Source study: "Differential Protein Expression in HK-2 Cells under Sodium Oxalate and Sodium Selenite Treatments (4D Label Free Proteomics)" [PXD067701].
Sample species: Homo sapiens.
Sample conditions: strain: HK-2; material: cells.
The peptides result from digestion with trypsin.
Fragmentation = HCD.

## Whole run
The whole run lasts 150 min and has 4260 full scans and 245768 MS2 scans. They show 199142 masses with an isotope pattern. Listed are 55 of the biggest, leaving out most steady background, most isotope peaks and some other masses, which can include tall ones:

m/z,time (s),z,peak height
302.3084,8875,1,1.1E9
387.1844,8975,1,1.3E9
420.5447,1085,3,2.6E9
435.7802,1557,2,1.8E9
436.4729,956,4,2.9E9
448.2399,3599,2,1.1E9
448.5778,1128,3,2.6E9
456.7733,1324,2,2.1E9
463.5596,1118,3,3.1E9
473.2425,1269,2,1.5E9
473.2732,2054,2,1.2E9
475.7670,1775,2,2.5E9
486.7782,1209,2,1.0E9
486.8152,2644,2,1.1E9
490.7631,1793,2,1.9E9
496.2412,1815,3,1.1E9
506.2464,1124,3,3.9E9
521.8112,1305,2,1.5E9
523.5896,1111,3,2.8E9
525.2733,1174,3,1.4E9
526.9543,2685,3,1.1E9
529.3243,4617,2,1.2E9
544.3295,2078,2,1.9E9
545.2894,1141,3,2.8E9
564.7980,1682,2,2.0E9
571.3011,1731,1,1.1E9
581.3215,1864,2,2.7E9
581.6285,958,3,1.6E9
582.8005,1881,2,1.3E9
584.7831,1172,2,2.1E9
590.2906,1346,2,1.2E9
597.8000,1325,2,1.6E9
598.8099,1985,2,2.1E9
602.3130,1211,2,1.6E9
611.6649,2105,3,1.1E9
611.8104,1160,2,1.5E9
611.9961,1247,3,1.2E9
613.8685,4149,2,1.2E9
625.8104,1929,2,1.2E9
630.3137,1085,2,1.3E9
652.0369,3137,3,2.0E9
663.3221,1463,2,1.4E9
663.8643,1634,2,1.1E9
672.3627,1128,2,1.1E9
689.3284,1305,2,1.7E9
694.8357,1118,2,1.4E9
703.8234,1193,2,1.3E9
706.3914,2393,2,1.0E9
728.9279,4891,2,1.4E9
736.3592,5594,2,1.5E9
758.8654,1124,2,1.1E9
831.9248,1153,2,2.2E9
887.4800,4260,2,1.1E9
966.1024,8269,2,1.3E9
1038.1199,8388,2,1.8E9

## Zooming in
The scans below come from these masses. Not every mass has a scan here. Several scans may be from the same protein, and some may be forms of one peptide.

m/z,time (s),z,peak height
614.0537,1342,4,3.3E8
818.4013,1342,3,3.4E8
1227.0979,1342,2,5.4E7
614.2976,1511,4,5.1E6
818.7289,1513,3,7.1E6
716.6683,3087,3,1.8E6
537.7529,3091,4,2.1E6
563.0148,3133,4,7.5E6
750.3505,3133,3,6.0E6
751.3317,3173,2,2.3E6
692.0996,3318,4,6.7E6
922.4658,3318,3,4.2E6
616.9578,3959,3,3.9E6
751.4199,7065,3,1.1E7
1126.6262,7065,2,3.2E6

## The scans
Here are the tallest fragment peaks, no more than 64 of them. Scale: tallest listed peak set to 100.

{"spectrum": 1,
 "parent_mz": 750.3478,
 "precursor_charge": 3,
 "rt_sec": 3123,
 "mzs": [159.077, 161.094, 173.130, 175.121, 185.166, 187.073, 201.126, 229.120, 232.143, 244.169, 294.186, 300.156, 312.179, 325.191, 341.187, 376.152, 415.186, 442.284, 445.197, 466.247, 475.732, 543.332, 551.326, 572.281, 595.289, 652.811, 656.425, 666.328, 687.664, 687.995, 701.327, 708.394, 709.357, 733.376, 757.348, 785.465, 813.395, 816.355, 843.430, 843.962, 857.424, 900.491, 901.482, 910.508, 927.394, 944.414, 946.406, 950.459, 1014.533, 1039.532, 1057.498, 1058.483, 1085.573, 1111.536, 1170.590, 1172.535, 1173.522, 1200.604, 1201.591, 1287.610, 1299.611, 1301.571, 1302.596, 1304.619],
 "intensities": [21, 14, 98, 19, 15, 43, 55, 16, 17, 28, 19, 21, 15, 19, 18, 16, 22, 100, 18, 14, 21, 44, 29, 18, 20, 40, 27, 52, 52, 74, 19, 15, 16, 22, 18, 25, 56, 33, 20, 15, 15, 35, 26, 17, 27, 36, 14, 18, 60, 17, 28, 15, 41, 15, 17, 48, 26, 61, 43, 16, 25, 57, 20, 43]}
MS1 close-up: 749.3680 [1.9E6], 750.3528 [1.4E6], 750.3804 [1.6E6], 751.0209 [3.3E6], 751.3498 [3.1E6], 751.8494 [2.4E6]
Assignment: TSPYDHMLPGAEHFAEYAGR
Conf.: 90%
Source protein: 3-mercaptopyruvate sulfurtransferase (MPST, P25325)
Peaks accounted for:
a2: 161.094
y1: 175.121
y2: 232.143
y4: 466.247
y8++: 475.732
y5: 595.289
y12++: 652.811
y6: 666.328
y13++: 709.357
y7: 813.395
y8: 950.459
y12: 1304.619

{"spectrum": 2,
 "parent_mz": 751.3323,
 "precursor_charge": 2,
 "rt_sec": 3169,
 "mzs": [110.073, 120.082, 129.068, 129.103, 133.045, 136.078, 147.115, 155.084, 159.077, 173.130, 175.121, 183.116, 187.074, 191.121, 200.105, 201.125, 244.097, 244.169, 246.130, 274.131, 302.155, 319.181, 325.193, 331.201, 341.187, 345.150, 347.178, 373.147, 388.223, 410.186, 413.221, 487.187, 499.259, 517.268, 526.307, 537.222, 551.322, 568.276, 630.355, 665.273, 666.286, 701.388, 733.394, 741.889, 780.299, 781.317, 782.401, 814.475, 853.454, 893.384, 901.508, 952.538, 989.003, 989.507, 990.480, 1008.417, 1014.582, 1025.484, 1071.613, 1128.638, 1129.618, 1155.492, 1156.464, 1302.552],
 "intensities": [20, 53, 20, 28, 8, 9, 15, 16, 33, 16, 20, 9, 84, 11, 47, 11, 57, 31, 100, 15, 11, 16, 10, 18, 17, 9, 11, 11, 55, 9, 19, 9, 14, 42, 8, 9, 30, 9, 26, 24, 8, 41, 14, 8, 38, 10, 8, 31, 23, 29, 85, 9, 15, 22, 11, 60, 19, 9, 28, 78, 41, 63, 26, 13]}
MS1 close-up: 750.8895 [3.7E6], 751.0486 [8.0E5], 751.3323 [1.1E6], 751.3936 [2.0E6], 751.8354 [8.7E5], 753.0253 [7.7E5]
Assignment: GAAFFDIDQC[Carbamidomethyl]SDR
Conf.: 99%
Source protein: 3-mercaptopyruvate sulfurtransferase (MPST, P25325)
Peaks accounted for:
immonium F: 120.082
b2: 129.068
immonium C(cam): 133.045
y1: 175.121
b3: 200.105
a4: 319.181
b4: 347.178
y4: 537.222
y5: 665.273
y6: 780.299
y7: 893.384
y8: 1008.417
y9: 1155.492
y10: 1302.552

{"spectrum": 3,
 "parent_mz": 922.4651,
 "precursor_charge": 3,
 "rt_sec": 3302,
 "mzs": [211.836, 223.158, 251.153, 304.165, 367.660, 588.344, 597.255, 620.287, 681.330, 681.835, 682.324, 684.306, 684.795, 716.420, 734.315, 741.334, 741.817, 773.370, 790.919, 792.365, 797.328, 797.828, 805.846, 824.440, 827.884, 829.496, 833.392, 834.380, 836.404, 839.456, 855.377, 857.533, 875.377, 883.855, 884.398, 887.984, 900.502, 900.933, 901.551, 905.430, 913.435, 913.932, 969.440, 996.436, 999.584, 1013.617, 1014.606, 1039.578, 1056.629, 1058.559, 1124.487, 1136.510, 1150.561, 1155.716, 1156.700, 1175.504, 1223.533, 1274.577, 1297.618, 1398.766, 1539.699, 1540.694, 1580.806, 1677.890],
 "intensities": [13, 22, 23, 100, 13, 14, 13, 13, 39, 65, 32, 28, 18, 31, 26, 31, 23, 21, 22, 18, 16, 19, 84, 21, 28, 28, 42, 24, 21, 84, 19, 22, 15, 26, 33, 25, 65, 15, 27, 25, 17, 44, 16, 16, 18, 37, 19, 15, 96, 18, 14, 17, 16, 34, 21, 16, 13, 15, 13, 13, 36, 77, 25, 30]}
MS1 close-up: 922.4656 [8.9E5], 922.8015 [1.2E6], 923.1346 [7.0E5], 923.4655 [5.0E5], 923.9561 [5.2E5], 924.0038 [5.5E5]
Assignment: HIDC[Carbamidomethyl]AHVYQNENEVGVAIQEK[Carbamyl]LR
Conf.: 85%
Source protein: Aldo-keto reductase family 1 member B1 (AKR1B1, P15121)
Peaks accounted for:
a2: 223.158
b2: 251.153
b6++: 367.660
y4: 588.344
b5: 597.255
b11++: 684.306
y5: 716.420
b6: 734.315
b12++: 741.334
b13-NH3++: 797.328
b13-NH3++ iso1: 797.828
b13++: 805.846
y6: 829.496
b7: 833.392
b14++: 855.377
b15-NH3++: 875.377
b8: 996.436
y8: 999.584
y9-NH3: 1039.578
y9: 1056.629
b9: 1124.487
y10: 1155.716
y12: 1398.766

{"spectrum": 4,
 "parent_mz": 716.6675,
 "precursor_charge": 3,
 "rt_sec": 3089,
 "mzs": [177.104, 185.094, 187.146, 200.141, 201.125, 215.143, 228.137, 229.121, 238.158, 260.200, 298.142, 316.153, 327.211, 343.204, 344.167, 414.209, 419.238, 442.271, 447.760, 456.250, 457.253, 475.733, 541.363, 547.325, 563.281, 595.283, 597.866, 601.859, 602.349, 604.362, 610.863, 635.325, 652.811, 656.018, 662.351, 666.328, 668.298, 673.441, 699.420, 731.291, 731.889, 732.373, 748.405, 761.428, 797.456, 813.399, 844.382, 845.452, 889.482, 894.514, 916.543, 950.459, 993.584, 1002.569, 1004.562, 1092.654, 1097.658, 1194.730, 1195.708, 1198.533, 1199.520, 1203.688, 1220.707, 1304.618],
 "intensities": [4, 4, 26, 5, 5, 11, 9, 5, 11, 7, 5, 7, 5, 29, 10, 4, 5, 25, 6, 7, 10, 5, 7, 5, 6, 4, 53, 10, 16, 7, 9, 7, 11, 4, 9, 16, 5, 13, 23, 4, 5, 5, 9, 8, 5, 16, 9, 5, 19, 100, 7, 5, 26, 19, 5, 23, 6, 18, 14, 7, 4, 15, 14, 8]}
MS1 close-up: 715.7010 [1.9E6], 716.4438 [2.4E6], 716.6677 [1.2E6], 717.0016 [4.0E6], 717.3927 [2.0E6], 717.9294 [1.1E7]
Against scan 1, the neutral mass is about 101.04 Da lighter. The peaks in common include scan 1's y6, y7, y8, y8++, y12 and y12++.
Assignment: SPYDHMLPGAEHFAEYAGR
Conf.: 90%
Source protein: 3-mercaptopyruvate sulfurtransferase (MPST, P25325)
Peaks accounted for:
b2: 185.094
y8++: 475.733
y12++: 652.811
y6: 666.328
b12++: 668.298
b6: 731.291
y7: 813.399
b7: 844.382
y8: 950.459
b11: 1198.533
y12: 1304.618

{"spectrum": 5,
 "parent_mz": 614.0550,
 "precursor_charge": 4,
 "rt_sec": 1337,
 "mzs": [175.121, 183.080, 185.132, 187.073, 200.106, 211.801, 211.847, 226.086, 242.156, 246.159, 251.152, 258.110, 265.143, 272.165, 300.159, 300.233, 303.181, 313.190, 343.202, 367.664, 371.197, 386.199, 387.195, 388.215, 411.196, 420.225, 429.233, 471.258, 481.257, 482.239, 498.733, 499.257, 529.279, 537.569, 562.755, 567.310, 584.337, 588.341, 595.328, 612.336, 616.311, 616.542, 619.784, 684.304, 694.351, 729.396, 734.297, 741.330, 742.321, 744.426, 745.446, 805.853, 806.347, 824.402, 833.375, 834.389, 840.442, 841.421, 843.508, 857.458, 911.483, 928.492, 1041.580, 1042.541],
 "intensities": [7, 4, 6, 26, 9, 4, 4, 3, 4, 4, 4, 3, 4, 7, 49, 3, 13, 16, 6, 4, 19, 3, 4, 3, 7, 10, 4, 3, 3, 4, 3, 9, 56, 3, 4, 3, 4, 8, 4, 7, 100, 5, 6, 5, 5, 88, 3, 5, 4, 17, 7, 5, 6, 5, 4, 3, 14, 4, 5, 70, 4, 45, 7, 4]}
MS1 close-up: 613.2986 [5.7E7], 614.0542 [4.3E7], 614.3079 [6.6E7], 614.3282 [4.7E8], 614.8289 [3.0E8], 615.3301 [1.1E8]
Compared with scan 3, this peptide measures about 312.18 Da lighter. The peaks in common include that scan's b2, b6++, b7, b11++, b12++ and b13++.
Assignment: HIDC[Carbamidomethyl]AHVYQNENEVGVAIQEK
Conf.: 90%
Source protein: Aldo-keto reductase family 1 member B1 (AKR1B1, P15121)
Peaks accounted for:
b2: 251.152
b6++: 367.664
y3-H2O: 386.199
y3-NH3: 387.195
b8++: 498.733
b13+++: 537.569
b9++: 562.755
y5: 588.341
b10++: 619.784
b11++: 684.304
b6: 734.297
b12++: 741.330
y7: 744.426
b13++: 805.853
b7: 833.375
y8: 843.508

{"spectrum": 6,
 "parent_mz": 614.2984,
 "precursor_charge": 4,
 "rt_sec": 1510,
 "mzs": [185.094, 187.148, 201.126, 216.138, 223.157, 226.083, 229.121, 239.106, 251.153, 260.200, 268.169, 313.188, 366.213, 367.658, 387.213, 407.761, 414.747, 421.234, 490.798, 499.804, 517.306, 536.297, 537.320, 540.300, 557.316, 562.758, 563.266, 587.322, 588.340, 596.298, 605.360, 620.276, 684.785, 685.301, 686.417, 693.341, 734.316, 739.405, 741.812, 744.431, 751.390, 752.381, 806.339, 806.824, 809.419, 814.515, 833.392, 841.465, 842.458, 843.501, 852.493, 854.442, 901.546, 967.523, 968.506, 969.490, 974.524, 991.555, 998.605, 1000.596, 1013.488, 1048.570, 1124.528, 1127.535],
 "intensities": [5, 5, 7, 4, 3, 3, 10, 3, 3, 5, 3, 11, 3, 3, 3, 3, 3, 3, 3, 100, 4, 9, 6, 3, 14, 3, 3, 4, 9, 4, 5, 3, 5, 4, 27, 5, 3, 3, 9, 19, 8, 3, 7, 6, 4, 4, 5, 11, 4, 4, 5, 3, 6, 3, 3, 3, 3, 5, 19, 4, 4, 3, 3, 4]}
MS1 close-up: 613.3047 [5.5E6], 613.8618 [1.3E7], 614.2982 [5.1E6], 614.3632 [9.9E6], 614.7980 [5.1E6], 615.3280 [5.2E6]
Compared with scan 5, the neutral mass is about 0.97 Da heavier. Recurring here: that scan's b2, b6++, b7, b9++, y5, y7 and y8. Moved by the same mass, divided by the ion's charge: that scan's b10++ to 620.276, b11++ to 684.785, b12++ to 741.812, b13++ to 806.339.
Assignment: HIDC[Carbamidomethyl]AHVYQN[Deamidated]ENEVGVAIQEK
Conf.: 90%
Other candidates: HIDC[Carbamidomethyl]AHVYQNEN[Deamidated]EVGVAIQEK 5%
Localization is not certain.
Source protein: Aldo-keto reductase family 1 member B1 (AKR1B1, P15121)
Peaks accounted for (best match):
a2: 223.157
b2: 251.153
b6++: 367.658
y4: 517.306
b9++: 562.758
y5: 588.340
b10++: 620.276
b11++: 684.785
b6: 734.316
b12++: 741.812
y7: 744.431
b13++: 806.339
b7: 833.392
y8: 843.501

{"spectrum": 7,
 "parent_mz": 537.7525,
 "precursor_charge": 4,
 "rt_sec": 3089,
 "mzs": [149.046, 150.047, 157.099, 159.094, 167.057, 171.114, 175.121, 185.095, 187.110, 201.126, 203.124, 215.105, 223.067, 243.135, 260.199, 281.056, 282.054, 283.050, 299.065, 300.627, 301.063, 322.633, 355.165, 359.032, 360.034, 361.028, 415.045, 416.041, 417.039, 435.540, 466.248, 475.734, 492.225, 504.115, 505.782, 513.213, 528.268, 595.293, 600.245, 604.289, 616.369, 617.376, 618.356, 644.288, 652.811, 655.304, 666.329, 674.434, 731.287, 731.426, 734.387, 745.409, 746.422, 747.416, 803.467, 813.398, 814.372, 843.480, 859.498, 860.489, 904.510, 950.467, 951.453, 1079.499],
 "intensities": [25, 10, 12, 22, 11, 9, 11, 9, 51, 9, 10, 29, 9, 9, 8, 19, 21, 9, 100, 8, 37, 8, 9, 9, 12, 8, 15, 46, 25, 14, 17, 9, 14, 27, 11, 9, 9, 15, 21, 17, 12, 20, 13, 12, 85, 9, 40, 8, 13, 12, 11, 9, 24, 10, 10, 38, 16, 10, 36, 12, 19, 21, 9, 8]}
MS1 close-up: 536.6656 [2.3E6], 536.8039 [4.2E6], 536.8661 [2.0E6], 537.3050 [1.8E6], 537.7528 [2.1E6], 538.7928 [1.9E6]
Same neutral mass as scan 4, at another charge and at about the same time. The peaks in common include scan 4's b2, b6, y6, y7, y8, y8++ and y12++.
Assignment: SPYDHMLPGAEHFAEYAGR
Conf.: 99%
Source protein: 3-mercaptopyruvate sulfurtransferase (MPST, P25325)
Peaks accounted for:
a2: 157.099
y1: 175.121
b2: 185.095
b5++: 300.627
int. PGAE: 355.165
y12+++: 435.540
y4: 466.248
y8++: 475.734
int. PGAEH: 492.225
int. PYDH: 513.213
y5: 595.293
b5: 600.245
y11++: 604.289
y12-NH3++: 644.288
y12++: 652.811
y17+++: 655.304
y6: 666.329
b6: 731.287
y7: 813.398
y8: 950.467
y9: 1079.499

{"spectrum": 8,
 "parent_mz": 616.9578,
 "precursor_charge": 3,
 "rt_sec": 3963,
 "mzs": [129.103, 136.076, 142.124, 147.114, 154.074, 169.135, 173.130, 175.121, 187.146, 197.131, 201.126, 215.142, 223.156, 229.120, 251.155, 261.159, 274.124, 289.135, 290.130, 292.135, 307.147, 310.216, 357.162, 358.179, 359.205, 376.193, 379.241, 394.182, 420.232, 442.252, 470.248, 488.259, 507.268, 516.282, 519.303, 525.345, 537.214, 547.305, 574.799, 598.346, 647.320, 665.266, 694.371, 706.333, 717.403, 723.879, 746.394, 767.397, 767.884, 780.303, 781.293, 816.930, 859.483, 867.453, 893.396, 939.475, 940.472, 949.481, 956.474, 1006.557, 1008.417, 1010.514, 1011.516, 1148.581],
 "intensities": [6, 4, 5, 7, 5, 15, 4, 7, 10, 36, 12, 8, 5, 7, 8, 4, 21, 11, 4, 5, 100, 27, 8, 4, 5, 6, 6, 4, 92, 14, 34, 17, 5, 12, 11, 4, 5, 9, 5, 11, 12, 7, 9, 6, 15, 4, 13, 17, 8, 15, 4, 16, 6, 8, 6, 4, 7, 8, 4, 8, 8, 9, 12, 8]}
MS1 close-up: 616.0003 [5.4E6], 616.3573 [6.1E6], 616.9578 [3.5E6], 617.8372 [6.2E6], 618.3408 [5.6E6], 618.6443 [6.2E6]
Relative to scan 2, this peptide measures about 347.20 Da heavier. Recurring here: scan 2's y1, y4, y6, y7 and y8. Shifted by that mass: scan 2's b3 to 547.305 (b6 here), b4 to 694.371 (b7 here).
Assignment: HIPGAAFFDIDQC[Carbamidomethyl]SDR
Conf.: 90%
Source protein: 3-mercaptopyruvate sulfurtransferase (MPST, P25325)
Peaks accounted for:
y1: 175.121
a2: 223.156
b2: 251.155
y4: 537.214
b6: 547.305
b7: 694.371
y6: 780.303
y7: 893.396
b9: 956.474
y8: 1008.417
Probably co-isolated: EVFLVMPTGGGK, 2+, precursor 617.84. Ions: y1 147.114, b2 229.120, y3 261.159, b3 376.193, y6 516.282, y8 746.394, y9 859.483, y10 1006.557

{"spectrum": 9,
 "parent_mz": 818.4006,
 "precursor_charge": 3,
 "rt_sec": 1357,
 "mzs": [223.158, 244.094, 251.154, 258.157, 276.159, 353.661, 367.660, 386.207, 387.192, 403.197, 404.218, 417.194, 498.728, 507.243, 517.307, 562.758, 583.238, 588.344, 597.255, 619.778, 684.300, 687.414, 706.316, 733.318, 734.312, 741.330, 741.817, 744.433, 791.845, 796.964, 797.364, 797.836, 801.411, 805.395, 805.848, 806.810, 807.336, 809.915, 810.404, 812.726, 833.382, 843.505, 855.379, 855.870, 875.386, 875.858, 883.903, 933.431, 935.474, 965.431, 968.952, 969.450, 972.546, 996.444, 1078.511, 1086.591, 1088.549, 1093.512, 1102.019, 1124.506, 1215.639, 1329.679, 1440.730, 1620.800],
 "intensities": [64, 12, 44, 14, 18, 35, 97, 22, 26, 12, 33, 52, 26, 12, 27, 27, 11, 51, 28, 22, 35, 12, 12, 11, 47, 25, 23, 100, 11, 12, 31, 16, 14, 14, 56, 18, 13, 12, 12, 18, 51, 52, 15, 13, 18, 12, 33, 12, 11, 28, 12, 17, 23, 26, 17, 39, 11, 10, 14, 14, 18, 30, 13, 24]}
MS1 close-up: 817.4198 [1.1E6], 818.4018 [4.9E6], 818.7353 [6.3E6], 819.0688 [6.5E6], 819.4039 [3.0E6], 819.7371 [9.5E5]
Same neutral mass as scan 5, at another charge and at about the same time. Recurring here: that scan's b9++, b10++, b11++, b12++, b13++, y5, y7 and y8.
Assignment: HIDC[Carbamidomethyl]AHVYQNENEVGVAIQEK
Conf.: 99%
Source protein: Aldo-keto reductase family 1 member B1 (AKR1B1, P15121)
Peaks accounted for:
a2: 223.158
int. NE: 244.094
b2: 251.154
y2: 276.159
b6++: 367.660
y3-H2O: 386.207
y3-NH3: 387.192
y3: 404.218
b7++: 417.194
b8++: 498.728
y4: 517.307
b9++: 562.758
y5: 588.344
b5: 597.255
b10++: 619.778
b11++: 684.300
y6: 687.414
a6: 706.316
b6: 734.312
b12++: 741.330
y7: 744.433
b13++: 805.848
p-NH3+++: 812.726
b7: 833.382
y8: 843.505
b14++: 855.379
b15-NH3++: 875.386
b16++: 933.431
b17++: 968.952
b17++ iso1: 969.450
y9: 972.546
b8: 996.444
y10: 1086.591
y19-NH3++: 1093.512
y19++: 1102.019
b9: 1124.506
y11: 1215.639
y12: 1329.679
y14: 1620.800

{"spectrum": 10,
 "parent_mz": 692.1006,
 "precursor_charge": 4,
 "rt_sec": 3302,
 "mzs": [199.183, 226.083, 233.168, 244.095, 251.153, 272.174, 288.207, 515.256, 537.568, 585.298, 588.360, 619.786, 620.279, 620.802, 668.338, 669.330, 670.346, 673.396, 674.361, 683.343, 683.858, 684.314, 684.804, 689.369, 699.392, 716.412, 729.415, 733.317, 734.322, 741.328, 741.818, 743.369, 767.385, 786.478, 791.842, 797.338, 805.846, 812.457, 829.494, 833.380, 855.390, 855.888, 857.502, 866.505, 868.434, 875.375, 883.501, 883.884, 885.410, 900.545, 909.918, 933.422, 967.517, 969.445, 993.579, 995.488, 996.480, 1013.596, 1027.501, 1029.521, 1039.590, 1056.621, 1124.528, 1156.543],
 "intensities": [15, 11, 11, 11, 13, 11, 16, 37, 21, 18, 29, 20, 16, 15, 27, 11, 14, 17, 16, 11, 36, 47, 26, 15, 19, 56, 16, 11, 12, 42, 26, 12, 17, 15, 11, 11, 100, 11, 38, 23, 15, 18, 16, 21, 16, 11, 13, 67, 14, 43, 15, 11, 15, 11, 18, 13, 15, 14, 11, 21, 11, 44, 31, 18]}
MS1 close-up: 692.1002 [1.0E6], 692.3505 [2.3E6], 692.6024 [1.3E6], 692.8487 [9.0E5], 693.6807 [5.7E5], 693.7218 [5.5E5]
Assignment: HIDC[Carbamidomethyl]AHVYQNENEVGVAIQEK[Carbamyl]LR
Conf.: 40%
Source protein: Aldo-keto reductase family 1 member B1 (AKR1B1, P15121), if the peptide is right
Peaks accounted for:
b2: 251.153
y2: 288.207
b13+++: 537.568
y4: 588.360
b10++: 619.786
y5-NH3: 699.392
y5: 716.412
b6: 734.322
b12++: 741.328
b13-NH3++: 797.338
b13++: 805.846
y6-NH3: 812.457
y6: 829.494
b7: 833.380
b14++: 855.390
b14++ iso1: 855.888
b15-NH3++: 875.375
y7-NH3: 883.501
b15++: 883.884
y7: 900.545
b16++: 933.422
y9-NH3: 1039.590
y9: 1056.621

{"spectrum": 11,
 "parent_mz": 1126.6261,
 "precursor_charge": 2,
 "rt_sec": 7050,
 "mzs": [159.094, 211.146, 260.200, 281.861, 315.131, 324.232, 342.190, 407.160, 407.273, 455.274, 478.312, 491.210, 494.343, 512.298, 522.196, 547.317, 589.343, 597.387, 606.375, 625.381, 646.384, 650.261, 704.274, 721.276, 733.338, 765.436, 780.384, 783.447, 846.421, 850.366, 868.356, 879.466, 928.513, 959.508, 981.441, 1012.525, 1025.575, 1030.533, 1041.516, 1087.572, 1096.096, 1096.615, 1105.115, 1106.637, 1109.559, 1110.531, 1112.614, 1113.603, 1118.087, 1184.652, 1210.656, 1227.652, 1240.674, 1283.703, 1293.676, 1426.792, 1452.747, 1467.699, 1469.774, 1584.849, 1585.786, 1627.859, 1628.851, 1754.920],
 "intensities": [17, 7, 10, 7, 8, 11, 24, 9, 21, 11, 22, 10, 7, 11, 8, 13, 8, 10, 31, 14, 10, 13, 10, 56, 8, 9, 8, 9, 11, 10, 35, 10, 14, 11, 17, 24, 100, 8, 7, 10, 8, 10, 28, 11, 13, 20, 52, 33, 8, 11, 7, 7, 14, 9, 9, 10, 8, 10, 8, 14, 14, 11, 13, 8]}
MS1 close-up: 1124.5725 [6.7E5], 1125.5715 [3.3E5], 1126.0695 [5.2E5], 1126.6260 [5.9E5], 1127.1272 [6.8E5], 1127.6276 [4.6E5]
Assignment: MPILGLGTWK[Carbamyl]SPPGQVTEAVK
Conf.: 90%
Source protein: Aldo-keto reductase family 1 member B1 (AKR1B1, P15121)
Peaks accounted for:
immonium W: 159.094
int. PIL: 324.232
b3: 342.190
b4: 455.274
b5: 512.298
y5: 547.317
a6: 597.387
b6: 625.381
y6: 646.384
b8-H2O: 765.436
b8: 783.447
y9: 928.513
b18-H2O++: 959.508
y10: 1025.575
y11: 1112.614
p-NH3++: 1118.087
b11-NH3: 1210.656
b11: 1227.652
y12: 1283.703
y13-NH3: 1452.747
y13: 1469.774
y15: 1627.859
y15 iso1: 1628.851

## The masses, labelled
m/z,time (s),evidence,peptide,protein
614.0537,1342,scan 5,HIDC[Carbamidomethyl]AHVYQNENEVGVAIQEK,AKR1B1
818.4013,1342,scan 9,HIDC[Carbamidomethyl]AHVYQNENEVGVAIQEK,AKR1B1
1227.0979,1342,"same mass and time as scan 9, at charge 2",HIDC[Carbamidomethyl]AHVYQNENEVGVAIQEK,AKR1B1
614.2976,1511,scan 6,HIDC[Carbamidomethyl]AHVYQN[Deamidated]ENEVGVAIQEK (site uncertain),AKR1B1
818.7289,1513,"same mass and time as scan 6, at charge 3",HIDC[Carbamidomethyl]AHVYQN[Deamidated]ENEVGVAIQEK (site uncertain),AKR1B1
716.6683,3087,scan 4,SPYDHMLPGAEHFAEYAGR,MPST
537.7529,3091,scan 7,SPYDHMLPGAEHFAEYAGR,MPST
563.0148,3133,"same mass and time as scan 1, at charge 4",TSPYDHMLPGAEHFAEYAGR,MPST
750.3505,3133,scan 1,TSPYDHMLPGAEHFAEYAGR,MPST
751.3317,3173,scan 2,GAAFFDIDQC[Carbamidomethyl]SDR,MPST
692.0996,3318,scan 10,HIDC[Carbamidomethyl]AHVYQNENEVGVAIQEK[Carbamyl]LR (only a guess),"AKR1B1, if the peptide is right"
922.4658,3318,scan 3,HIDC[Carbamidomethyl]AHVYQNENEVGVAIQEK[Carbamyl]LR,AKR1B1
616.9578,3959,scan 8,HIPGAAFFDIDQC[Carbamidomethyl]SDR,MPST
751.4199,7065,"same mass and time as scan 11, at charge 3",MPILGLGTWK[Carbamyl]SPPGQVTEAVK,AKR1B1
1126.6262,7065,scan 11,MPILGLGTWK[Carbamyl]SPPGQVTEAVK,AKR1B1

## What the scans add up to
- Scans 1, 2, 4, 7 and 8: 4 peptides of 3-mercaptopyruvate sulfurtransferase (MPST, P25325). These scans cover residues 53-88 of its 297 residues.
- Scans 3, 5, 6, 9 and 11: 3 peptides of Aldo-keto reductase family 1 member B1 (AKR1B1, P15121). These scans cover residues 13-33 and 42-64 of its 316 residues. Scan 10 may belong here too.